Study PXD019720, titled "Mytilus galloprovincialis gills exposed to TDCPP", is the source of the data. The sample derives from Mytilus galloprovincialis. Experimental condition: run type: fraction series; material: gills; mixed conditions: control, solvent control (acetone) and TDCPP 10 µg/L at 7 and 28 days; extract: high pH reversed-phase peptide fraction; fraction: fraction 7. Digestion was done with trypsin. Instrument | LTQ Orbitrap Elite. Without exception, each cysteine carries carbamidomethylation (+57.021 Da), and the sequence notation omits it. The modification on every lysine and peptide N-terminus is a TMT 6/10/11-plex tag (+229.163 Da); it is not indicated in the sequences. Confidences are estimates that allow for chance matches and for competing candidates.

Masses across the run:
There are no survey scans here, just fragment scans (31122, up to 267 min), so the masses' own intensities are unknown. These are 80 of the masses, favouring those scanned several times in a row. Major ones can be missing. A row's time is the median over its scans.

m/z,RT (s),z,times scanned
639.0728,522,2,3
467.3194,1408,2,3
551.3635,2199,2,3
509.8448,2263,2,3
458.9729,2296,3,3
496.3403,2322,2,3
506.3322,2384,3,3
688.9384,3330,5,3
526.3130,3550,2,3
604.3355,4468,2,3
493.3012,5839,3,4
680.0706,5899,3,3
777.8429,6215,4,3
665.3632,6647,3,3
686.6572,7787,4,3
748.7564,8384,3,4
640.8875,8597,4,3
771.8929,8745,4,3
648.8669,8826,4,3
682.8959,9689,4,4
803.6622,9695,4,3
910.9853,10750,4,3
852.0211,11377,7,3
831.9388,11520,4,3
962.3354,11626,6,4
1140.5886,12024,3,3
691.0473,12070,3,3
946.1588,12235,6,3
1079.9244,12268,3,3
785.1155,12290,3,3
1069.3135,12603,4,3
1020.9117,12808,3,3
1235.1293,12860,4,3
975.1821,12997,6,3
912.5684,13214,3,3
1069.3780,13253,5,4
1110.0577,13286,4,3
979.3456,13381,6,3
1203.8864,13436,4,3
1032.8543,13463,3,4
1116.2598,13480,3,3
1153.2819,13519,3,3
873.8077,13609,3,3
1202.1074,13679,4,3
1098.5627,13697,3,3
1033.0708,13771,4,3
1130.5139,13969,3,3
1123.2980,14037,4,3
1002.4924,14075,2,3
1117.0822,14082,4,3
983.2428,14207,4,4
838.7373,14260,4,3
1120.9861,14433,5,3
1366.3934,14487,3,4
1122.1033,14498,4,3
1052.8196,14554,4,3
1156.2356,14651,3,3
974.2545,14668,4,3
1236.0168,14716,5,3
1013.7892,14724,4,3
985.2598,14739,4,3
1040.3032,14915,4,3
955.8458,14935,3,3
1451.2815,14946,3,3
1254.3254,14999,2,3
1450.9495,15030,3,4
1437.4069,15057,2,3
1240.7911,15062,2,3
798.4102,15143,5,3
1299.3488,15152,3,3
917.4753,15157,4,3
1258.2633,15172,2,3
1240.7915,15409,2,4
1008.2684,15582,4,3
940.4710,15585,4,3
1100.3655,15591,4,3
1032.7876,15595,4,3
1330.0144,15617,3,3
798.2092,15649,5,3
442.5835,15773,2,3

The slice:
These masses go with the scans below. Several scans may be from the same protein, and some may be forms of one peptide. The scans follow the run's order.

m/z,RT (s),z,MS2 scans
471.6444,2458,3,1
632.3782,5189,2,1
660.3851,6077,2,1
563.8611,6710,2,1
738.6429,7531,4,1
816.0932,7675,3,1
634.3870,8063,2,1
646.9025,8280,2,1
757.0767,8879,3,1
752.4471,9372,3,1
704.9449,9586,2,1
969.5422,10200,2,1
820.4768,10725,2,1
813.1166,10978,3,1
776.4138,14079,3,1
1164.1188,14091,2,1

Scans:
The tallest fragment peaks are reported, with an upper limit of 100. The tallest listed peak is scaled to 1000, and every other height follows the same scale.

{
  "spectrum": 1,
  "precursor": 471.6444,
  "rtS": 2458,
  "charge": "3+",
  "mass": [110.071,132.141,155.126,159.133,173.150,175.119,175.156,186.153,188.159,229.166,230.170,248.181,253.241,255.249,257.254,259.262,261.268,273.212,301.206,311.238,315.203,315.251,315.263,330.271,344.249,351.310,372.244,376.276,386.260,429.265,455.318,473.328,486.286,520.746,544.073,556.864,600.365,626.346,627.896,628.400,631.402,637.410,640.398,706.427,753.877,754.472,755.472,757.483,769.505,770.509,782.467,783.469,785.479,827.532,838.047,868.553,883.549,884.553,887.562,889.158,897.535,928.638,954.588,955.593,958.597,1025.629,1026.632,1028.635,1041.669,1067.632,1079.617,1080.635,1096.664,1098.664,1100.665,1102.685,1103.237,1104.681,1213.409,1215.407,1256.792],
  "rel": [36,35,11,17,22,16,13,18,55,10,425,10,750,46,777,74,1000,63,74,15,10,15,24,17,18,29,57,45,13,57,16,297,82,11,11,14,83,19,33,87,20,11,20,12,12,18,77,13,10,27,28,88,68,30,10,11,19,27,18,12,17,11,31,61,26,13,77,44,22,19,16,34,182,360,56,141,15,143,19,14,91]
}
Proposed peptide: AAGGPKPK [fairly high, 90%]
Identified fragments: tag ion 230.170 | a(1) 273.212 | b(1) 301.206 | a(2) 344.249 | b(2) 372.244 | y(1) 376.276 | b(3) 429.265 | y(2)-H2O 455.318 | y(2) 473.328 | b(4) 486.286 | y(7) 2+ 556.864 | y(6) 1041.669

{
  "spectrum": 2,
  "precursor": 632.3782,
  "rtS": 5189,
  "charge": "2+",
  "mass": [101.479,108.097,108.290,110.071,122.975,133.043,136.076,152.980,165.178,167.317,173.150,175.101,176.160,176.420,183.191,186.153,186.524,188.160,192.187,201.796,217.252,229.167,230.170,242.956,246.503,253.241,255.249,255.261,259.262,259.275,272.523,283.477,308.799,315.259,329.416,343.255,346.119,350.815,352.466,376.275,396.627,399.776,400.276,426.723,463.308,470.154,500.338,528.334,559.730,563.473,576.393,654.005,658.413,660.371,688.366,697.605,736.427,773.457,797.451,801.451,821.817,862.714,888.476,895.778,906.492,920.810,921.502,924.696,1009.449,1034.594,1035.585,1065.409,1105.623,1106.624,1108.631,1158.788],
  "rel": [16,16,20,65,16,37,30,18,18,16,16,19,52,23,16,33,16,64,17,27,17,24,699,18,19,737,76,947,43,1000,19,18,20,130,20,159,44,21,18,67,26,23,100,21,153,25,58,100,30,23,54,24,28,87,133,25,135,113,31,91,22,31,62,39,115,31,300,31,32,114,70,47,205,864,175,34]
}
Proposed peptide: IGQCLSK [fairly high, 95%]
Identified fragments: C(cam) immonium 133.043 | tag ion 230.170 | a(1) 315.259 | b(1) 343.255 | y(1) 376.275 | b(2) 400.276 | y(2) 463.308 | a(3) 500.338 | b(3) 528.334 | y(3) 576.393 | a(4) 660.371 | b(4) 688.366 | y(4) 736.427 | a(5) 773.457 | b(5) 801.451 | b(6) 888.476 | y(6) 921.502

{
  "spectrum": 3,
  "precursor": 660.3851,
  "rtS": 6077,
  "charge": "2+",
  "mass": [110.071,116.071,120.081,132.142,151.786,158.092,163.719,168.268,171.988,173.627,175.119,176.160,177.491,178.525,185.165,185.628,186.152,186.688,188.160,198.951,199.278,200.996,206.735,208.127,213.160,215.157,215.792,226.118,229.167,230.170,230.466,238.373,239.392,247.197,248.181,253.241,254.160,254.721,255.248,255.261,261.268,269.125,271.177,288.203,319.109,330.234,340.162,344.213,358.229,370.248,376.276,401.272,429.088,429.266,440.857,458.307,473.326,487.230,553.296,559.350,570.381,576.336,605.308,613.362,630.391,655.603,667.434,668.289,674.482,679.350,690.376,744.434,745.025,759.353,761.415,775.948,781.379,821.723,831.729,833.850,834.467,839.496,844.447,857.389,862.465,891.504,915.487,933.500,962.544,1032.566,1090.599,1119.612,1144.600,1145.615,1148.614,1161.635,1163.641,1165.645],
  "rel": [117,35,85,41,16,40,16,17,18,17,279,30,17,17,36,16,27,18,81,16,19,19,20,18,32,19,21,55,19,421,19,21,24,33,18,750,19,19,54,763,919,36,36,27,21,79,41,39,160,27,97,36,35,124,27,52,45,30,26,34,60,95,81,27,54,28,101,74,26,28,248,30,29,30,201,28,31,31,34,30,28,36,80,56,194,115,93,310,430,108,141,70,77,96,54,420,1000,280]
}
Proposed peptide: QAFNATAVIR [high, 99%]
Identified fragments: F immonium 120.081 | y(1)-NH3 158.092 | y(1) 175.119 | tag ion 230.170 | y(2)-NH3 271.177 | y(2) 288.203 | a(1) 330.234 | b(1) 358.229 | y(3)-NH3 370.248 | a(2) 401.272 | b(2) 429.266 | y(4) 458.307 | b(3) 576.336 | y(6)-NH3 613.362 | y(6) 630.391 | b(4) 690.376 | y(7) 744.434 | b(5) 761.415 | a(6) 834.467 | b(6)-H2O 844.447 | b(6) 862.465 | y(8) 891.504 | b(7)-H2O 915.487 | b(7) 933.500 | y(9) 962.544 | b(8) 1032.566

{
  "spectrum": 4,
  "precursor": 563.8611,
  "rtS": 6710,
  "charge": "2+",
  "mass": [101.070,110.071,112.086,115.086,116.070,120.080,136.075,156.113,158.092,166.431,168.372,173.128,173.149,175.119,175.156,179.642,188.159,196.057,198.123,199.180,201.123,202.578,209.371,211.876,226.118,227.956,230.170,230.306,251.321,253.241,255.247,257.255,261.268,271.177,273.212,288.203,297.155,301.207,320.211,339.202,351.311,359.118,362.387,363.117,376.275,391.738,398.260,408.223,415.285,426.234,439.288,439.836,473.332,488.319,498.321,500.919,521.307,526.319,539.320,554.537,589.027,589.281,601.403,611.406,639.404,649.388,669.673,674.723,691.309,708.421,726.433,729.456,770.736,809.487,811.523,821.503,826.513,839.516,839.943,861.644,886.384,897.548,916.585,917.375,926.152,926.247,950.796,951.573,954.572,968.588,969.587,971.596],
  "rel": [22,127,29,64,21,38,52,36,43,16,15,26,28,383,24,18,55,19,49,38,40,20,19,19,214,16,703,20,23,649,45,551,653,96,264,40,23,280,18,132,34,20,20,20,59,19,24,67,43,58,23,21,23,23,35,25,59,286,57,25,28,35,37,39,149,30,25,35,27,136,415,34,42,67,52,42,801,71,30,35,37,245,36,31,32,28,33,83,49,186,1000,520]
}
Proposed peptide: APQISILR [high, 99%]
Identified fragments: Q immonium 101.070 | R-NH3 immonium 112.086 | y(1)-NH3 158.092 | y(1) 175.119 | tag ion 230.170 | y(2)-NH3 271.177 | a(1) 273.212 | y(2) 288.203 | b(1) 301.207 | int(PQI) 339.202 | b(2) 398.260 | int(PQIS) 426.234 | y(4) 488.319 | a(3) 498.321 | b(3) 526.319 | int(PQISI) 539.320 | y(5) 601.403 | a(4) 611.406 | b(4) 639.404 | b(5)-H2O 708.421 | b(5) 726.433 | y(6) 729.456 | y(7)-NH3 809.487 | a(6) 811.523 | b(6)-H2O 821.503 | y(7) 826.513 | b(6) 839.516

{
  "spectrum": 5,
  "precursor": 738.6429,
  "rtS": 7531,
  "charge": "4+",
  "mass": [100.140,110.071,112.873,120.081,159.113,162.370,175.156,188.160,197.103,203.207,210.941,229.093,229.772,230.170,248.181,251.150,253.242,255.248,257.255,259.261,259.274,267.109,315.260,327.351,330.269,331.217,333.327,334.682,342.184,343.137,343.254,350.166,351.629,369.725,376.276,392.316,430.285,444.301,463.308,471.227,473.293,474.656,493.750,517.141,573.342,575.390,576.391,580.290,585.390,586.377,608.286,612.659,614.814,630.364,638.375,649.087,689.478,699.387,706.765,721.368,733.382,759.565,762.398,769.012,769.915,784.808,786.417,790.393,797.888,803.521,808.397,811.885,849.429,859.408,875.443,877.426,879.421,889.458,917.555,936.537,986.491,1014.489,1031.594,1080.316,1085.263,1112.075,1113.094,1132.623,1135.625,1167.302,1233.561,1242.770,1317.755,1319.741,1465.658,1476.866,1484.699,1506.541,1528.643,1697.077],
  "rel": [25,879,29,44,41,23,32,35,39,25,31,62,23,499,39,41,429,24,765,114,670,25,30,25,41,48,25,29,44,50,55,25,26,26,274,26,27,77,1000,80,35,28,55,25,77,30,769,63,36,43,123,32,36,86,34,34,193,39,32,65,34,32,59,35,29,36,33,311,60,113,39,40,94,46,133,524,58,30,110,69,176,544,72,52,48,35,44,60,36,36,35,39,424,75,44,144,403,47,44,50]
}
Proposed peptide: TLEGCSHPMLEHLSVNNNLISK [high, 99%]
Identified fragments: H immonium 110.071 | int(NN) 229.093 | tag ion 230.170 | int(HL) 251.150 | int(EH) 267.109 | b(1) 331.217 | int(PML) 342.184 | int(NNN) 343.137 | y(1) 376.276 | b(2) 444.301 | y(2) 463.308 | int(PMLE) 471.227 | b(3) 573.342 | y(3) 576.391 | int(PMLEH) 608.286 | b(4) 630.364 | y(4) 689.478 | int(PMLEHL) 721.368 | a(5) 762.398 | b(5) 790.393 | y(5) 803.521 | a(6) 849.429 | b(6)-H2O 859.408 | b(6) 877.426 | y(6) 917.555 | a(7) 986.491 | b(7) 1014.489 | y(7) 1031.594 | b(11) 1484.699

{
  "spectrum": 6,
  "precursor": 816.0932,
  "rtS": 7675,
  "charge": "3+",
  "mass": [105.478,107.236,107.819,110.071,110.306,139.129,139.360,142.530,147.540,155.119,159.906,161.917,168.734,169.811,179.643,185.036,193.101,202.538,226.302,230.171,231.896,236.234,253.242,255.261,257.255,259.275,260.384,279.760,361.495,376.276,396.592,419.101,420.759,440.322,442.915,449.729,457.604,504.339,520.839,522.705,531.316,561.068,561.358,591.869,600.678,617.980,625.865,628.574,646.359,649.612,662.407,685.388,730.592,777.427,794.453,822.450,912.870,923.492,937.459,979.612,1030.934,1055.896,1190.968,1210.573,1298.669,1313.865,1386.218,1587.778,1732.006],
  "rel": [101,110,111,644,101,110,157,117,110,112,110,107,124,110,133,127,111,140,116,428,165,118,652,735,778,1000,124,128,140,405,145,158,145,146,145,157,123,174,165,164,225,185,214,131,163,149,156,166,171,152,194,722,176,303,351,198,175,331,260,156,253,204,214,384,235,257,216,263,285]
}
Proposed peptide: LMGPGHTIVTCLCDTGQK [high, 99%]
Identified fragments: H immonium 110.071 | tag ion 230.171 | y(1) 376.276 | y(2) 504.339 | b(3) 531.316 | y(3) 561.358 | y(4) 662.407 | b(5) 685.388 | y(5) 777.427 | a(6) 794.453 | b(6) 822.450 | b(7) 923.492 | y(6) 937.459 | y(8) 1210.573

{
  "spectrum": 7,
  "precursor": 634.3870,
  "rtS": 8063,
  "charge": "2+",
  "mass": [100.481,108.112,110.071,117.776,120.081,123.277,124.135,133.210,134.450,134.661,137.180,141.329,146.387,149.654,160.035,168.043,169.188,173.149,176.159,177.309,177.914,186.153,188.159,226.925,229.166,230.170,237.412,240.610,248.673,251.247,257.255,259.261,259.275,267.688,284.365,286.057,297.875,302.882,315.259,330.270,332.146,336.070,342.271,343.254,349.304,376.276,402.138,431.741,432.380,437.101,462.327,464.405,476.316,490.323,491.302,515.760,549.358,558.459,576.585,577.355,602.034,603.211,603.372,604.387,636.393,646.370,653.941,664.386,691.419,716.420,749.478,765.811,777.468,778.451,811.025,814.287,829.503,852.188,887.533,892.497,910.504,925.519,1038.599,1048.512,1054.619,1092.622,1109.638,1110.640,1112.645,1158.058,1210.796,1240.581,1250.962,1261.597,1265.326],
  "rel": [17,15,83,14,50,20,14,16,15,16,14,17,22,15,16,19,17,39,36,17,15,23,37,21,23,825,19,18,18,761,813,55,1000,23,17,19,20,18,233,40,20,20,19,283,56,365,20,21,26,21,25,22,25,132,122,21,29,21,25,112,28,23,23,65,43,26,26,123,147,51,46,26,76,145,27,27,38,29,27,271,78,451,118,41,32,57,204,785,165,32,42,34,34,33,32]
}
Proposed peptide: LFSSLDK [high, 99%]
Identified fragments: F immonium 120.081 | tag ion 230.170 | a(1) 315.259 | b(1) 343.254 | y(1) 376.276 | a(2) 462.327 | b(2) 490.323 | y(2) 491.302 | a(3) 549.358 | b(3) 577.355 | y(3) 604.387 | a(4) 636.393 | b(4)-H2O 646.370 | b(4) 664.386 | y(4) 691.419 | a(5) 749.478 | b(5) 777.468 | y(5) 778.451 | b(6) 892.497 | y(6) 925.519

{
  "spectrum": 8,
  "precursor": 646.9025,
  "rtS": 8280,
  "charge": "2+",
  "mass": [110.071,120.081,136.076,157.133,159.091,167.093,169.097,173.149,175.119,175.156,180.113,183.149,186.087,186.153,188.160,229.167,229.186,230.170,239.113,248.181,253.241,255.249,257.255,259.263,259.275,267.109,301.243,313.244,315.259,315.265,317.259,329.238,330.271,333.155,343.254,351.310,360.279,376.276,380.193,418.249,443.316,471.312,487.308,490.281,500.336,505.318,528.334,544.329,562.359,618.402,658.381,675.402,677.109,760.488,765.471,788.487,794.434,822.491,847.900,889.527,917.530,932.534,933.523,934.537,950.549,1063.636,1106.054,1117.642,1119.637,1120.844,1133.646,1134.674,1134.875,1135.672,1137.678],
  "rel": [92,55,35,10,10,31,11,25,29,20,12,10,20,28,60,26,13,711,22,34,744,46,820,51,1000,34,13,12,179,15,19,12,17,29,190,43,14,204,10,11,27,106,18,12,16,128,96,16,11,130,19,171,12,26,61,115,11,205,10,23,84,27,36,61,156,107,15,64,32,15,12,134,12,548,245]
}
Proposed peptide: LQGFLEK [high, 99%]
Identified fragments: F immonium 120.081 | tag ion 230.170 | a(1) 315.259 | int(QGF) 333.155 | b(1) 343.254 | y(1) 376.276 | a(2) 443.316 | b(2) 471.312 | y(2)-H2O 487.308 | a(3) 500.336 | y(2) 505.318 | b(3) 528.334 | y(3) 618.402 | b(4)-NH3 658.381 | b(4) 675.402 | a(5) 760.488 | y(4) 765.471 | b(5) 788.487 | y(5) 822.491 | a(6) 889.527 | b(6) 917.530 | y(6)-H2O 932.534 | y(6)-NH3 933.523 | y(6) 950.549

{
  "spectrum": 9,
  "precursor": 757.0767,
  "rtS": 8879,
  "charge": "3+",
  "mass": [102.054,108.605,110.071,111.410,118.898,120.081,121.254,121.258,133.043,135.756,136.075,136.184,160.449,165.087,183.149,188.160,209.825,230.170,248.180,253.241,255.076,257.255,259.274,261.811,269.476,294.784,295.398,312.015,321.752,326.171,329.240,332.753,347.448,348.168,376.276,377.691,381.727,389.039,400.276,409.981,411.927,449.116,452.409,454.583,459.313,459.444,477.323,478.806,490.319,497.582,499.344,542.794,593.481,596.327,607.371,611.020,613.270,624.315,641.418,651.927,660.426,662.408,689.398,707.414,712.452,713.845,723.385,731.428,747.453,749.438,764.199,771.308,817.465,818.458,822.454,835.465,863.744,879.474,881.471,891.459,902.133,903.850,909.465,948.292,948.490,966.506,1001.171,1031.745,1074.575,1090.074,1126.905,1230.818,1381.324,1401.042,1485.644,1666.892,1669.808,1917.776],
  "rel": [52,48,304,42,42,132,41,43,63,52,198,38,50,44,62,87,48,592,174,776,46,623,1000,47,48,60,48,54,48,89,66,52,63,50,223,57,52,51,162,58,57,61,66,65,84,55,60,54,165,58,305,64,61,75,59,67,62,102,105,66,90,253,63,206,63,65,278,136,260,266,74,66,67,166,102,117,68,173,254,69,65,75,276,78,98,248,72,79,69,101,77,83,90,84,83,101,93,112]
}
Proposed peptide: VAVYSCPLDSLQTETK [high, 99%]
Identified fragments: E immonium 102.054 | C(cam) immonium 133.043 | Y immonium 136.075 | tag ion 230.170 | int(PLD) 326.171 | b(1) 329.240 | y(1) 376.276 | b(2) 400.276 | y(2)-H2O 459.313 | y(2) 477.323 | b(3) 499.344 | b(4) 662.408 | y(4)-H2O 689.398 | y(4) 707.414 | b(5)-H2O 731.428 | b(5) 749.438 | y(5)-H2O 817.465 | y(5) 835.465 | a(6) 881.471 | b(6)-H2O 891.459 | b(6) 909.465

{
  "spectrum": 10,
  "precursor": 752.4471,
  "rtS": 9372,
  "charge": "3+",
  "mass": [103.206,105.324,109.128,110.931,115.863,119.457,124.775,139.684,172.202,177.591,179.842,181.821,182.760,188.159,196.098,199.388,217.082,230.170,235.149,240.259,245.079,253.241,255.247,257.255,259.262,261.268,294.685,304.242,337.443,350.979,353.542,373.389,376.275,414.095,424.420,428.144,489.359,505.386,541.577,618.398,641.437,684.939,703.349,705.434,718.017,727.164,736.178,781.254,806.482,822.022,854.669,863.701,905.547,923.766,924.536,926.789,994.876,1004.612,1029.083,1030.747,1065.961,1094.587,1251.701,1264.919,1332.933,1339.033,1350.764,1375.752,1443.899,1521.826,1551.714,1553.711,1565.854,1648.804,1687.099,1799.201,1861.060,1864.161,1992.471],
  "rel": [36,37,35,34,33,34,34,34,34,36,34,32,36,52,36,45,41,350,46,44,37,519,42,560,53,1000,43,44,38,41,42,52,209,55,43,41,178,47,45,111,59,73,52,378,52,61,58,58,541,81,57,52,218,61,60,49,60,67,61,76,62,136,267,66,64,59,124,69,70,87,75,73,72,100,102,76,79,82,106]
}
Proposed peptide: FKGPFTDVVTSELK [high, 99%]
Identified fragments: tag ion 230.170 | y(1) 376.275 | y(2) 489.359 | y(3) 618.398 | y(4) 705.434 | y(5) 806.482 | y(6) 905.547 | y(7) 1004.612 | b(7) 1251.701 | b(8) 1350.764 | y(12) 1521.826 | y(13)-H2O 1861.060

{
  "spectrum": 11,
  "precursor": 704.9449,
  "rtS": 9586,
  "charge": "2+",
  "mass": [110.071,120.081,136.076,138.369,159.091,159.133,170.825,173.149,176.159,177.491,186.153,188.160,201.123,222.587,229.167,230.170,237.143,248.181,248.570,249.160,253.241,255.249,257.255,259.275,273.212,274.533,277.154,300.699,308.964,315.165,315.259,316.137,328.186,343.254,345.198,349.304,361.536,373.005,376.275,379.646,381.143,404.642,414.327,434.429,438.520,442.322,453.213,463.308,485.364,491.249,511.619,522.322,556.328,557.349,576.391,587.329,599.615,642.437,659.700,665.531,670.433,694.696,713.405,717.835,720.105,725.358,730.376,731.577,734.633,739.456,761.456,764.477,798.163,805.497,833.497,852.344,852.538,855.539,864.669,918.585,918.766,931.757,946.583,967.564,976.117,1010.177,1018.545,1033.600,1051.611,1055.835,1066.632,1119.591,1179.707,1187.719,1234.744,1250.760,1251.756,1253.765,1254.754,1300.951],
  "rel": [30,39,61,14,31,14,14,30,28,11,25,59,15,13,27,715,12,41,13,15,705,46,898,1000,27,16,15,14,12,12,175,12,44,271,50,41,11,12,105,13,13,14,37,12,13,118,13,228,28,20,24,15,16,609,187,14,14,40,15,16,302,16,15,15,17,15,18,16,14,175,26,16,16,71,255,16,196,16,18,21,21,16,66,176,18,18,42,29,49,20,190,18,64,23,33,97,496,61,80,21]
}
Proposed peptide: LVDLYLSK [high, 99%]
Identified fragments: Y immonium 136.076 | tag ion 230.170 | a(1) 315.259 | int(VDL) 328.186 | b(1) 343.254 | y(1) 376.275 | a(2) 414.327 | b(2) 442.322 | y(2) 463.308 | int(VDLY) 491.249 | b(3) 557.349 | y(3) 576.391 | a(4) 642.437 | b(4) 670.433 | y(4) 739.456 | a(5) 805.497 | b(5) 833.497 | y(5) 852.538 | a(6) 918.585 | b(6) 946.583 | y(6) 967.564 | y(7) 1066.632

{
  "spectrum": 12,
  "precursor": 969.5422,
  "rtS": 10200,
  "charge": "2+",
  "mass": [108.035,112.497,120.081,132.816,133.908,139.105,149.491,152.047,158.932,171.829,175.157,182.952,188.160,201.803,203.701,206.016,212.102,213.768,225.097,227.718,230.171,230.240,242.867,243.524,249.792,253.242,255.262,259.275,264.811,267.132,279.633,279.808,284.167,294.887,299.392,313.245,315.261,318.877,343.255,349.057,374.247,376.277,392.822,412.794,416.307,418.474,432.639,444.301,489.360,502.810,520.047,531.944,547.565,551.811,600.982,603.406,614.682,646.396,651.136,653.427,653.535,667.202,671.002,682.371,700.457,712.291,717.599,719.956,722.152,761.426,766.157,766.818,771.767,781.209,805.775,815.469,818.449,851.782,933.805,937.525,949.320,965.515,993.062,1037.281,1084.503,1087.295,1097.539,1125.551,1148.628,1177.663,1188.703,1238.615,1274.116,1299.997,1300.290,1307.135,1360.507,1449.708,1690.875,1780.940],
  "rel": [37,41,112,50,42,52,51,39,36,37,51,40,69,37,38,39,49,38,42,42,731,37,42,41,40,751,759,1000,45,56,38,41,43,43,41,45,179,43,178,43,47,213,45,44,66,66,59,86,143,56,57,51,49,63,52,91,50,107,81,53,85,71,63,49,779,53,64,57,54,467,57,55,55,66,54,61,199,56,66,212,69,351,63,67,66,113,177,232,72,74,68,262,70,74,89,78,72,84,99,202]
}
Proposed peptide: LTTTDGFCLPNLK [high, 99%]
Identified fragments: F immonium 120.081 | tag ion 230.171 | a(1) 315.261 | b(1) 343.255 | y(1) 376.277 | a(2) 416.307 | b(2) 444.301 | y(2) 489.360 | y(3) 603.406 | b(4) 646.396 | y(4) 700.457 | b(5) 761.426 | b(6) 818.449 | a(7) 937.525 | b(7) 965.515 | b(8) 1125.551 | y(8) 1177.663 | b(9) 1238.615

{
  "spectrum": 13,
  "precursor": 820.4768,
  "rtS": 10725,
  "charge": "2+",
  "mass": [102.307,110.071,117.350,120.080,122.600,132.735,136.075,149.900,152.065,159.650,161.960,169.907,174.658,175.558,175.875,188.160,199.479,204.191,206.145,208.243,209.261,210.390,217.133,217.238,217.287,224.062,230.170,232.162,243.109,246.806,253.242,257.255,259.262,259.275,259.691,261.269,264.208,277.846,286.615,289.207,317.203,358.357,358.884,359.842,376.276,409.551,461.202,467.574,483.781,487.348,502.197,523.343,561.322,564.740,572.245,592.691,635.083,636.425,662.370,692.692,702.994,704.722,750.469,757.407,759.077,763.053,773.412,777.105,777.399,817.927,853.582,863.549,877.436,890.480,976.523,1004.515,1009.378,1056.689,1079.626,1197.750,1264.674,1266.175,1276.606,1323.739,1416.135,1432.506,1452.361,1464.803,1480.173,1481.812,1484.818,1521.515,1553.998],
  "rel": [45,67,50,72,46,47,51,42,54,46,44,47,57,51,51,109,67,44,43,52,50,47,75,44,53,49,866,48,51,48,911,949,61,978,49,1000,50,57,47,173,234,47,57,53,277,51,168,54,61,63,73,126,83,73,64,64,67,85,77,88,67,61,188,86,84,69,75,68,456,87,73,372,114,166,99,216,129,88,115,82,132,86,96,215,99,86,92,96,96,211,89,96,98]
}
Proposed peptide: SPFTDINLFK [high, 99%]
Identified fragments: F immonium 120.080 | tag ion 230.170 | a(1) 289.207 | b(1) 317.203 | y(1) 376.276 | int(PFTD) 461.202 | y(2) 523.343 | b(3) 561.322 | y(3) 636.425 | b(4) 662.370 | y(4) 750.469 | b(5) 777.399 | y(5) 863.549 | b(6) 890.480 | a(7) 976.523 | b(7) 1004.515 | y(7) 1079.626 | b(9) 1264.674 | y(9) 1323.739

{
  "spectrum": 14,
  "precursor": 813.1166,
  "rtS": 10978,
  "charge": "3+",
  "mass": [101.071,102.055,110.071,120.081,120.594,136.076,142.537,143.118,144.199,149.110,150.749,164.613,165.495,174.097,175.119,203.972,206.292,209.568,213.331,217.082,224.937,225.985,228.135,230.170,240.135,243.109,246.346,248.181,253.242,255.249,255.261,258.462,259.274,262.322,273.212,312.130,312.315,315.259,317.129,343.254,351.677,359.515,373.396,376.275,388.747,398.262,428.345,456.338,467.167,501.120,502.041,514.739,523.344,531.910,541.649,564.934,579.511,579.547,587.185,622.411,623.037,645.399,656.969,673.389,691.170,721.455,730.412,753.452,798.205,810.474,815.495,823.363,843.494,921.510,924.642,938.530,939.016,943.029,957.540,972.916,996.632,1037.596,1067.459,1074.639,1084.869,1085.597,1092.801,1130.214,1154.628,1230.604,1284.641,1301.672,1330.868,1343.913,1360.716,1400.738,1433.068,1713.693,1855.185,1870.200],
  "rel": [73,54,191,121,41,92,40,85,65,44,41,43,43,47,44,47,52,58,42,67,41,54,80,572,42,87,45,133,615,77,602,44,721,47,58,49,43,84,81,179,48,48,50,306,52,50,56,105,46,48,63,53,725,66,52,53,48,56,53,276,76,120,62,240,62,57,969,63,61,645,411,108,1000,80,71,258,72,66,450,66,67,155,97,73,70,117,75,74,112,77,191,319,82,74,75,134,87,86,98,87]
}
Proposed peptide: ILGCGINQSEVVQGMVFK [high, 99%]
Identified fragments: Q immonium 101.071 | E immonium 102.055 | F immonium 120.081 | int(SE) 217.082 | int(IN) 228.135 | tag ion 230.170 | int(NQ) 243.109 | a(1) 315.259 | int(QGM) 317.129 | b(1) 343.254 | y(1) 376.275 | a(2) 428.345 | b(2) 456.338 | y(2) 523.344 | y(3) 622.411 | a(4) 645.399 | b(4) 673.389 | b(5) 730.412 | y(4) 753.452 | y(5) 810.474 | a(6) 815.495 | b(6) 843.494 | y(6)-NH3 921.510 | y(6) 938.530 | b(7) 957.540 | y(7) 1037.596 | b(8) 1085.597 | b(9)-H2O 1154.628 | b(10)-NH3 1284.641 | b(10) 1301.672 | b(11) 1400.738

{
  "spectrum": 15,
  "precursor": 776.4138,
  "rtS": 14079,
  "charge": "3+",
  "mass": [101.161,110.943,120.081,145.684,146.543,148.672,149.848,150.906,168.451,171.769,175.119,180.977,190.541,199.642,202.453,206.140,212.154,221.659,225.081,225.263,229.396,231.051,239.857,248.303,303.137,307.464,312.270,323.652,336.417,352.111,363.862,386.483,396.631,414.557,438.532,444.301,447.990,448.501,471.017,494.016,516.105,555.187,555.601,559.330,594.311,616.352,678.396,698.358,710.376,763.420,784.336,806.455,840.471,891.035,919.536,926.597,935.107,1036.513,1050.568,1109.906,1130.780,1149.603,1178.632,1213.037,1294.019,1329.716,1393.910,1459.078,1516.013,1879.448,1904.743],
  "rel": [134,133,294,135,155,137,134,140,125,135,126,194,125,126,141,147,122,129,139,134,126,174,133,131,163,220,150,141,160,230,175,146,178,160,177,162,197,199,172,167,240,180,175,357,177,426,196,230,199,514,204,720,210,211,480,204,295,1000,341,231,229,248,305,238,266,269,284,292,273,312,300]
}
Proposed peptide: TLDGFTDGLQMLQYINLR [high, 99%]
Identified fragments: F immonium 120.081 | y(1) 175.119 | b(2) 444.301 | b(3) 559.330 | b(4) 616.352 | y(5) 678.396 | b(5) 763.420 | y(6) 806.455 | y(7) 919.536 | b(8) 1036.513 | y(8) 1050.568 | b(9) 1149.603 | y(9) 1178.632

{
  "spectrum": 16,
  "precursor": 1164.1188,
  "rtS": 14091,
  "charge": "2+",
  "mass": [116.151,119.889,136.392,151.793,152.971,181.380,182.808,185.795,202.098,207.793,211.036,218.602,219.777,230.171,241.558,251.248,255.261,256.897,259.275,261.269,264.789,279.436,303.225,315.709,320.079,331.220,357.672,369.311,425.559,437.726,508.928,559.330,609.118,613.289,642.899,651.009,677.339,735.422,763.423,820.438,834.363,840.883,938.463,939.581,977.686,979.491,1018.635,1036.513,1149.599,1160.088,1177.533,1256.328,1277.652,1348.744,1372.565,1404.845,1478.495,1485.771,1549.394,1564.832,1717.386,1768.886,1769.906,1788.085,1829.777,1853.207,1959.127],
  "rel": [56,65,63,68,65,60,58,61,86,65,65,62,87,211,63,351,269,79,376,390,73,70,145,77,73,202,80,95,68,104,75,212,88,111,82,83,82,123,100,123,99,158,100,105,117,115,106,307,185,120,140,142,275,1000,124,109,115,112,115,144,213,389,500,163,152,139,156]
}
Same neutral mass as scan 15, in a different charge state and at about the same time. Shared peaks include scan 15's b(3), b(5), b(8) and b(9).
Proposed peptide: TLDGFTDGLQMLQYINLR [fairly high, 90%]
Identified fragments: tag ion 230.171 | a(1) 303.225 | b(1) 331.220 | b(3) 559.330 | a(5) 735.422 | b(5) 763.423 | b(7) 979.491 | b(8) 1036.513 | b(9) 1149.599 | b(10) 1277.652 | y(11) 1348.744 | y(13) 1564.832 | y(15) 1768.886

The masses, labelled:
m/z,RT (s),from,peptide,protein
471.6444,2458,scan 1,AAGGPKPK,T-complex protein 1 subunit theta (A0A8B6CDY5)
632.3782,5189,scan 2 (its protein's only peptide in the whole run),IGQCLSK,"Leucine-rich PPR motif-containing protein, mitochondrial (A0A8B6CJW3) (rests on one peptide)"
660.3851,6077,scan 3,QAFNATAVIR,Calcium/calmodulin-dependent protein kinase I (A0A8B6FF29)
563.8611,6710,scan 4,APQISILR,Protein kinase domain-containing protein (A0A8B6EB92)
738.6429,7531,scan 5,TLEGCSHPMLEHLSVNNNLISK,Leucine-rich repeat-containing protein 23 (A0A8B6G4H2)
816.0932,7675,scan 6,LMGPGHTIVTCLCDTGQK,Cysteine synthase 1 (A0A8B6CM37)
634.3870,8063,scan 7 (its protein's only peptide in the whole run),LFSSLDK,3-hydroxyacyl-CoA dehydrogenase (A0A8B6DN32) (rests on one peptide)
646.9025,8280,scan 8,LQGFLEK,non-specific serine/threonine protein kinase (A0A8B6E3P0)
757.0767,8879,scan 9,VAVYSCPLDSLQTETK,T-complex protein 1 subunit theta (A0A8B6CDY5)
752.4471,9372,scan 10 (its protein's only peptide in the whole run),FKGPFTDVVTSELK,Vesicle-associated membrane protein-associated protein A (A0A8B6H3D0) (rests on one peptide)
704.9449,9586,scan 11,LVDLYLSK,T-complex protein 1 subunit theta (A0A8B6CDY5)
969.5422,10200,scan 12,LTTTDGFCLPNLK,Leucine-rich repeat-containing protein 23 (A0A8B6G4H2)
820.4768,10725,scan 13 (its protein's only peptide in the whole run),SPFTDINLFK,PID domain-containing protein (A0A8B6G9Q0) (rests on one peptide)
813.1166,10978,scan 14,ILGCGINQSEVVQGMVFK,T-complex protein 1 subunit theta (A0A8B6CDY5)
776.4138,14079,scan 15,TLDGFTDGLQMLQYINLR,Leucine-rich repeat-containing protein 23 (A0A8B6G4H2)
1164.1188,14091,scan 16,TLDGFTDGLQMLQYINLR,Leucine-rich repeat-containing protein 23 (A0A8B6G4H2)

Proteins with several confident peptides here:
- Scans 1, 9, 11 and 14: 4 peptides of T-complex protein 1 subunit theta (MGAL_10B079740, A0A8B6CDY5). These scans cover residues 207-224, 239-254, 497-504 and 529-536 of its 544 residues.
- Scans 5, 12, 15 and 16: 3 peptides of Leucine-rich repeat-containing protein 23 (MGAL_10B057883, A0A8B6G4H2). These scans cover residues 154-175, 197-209 and 242-259 of its 347 residues.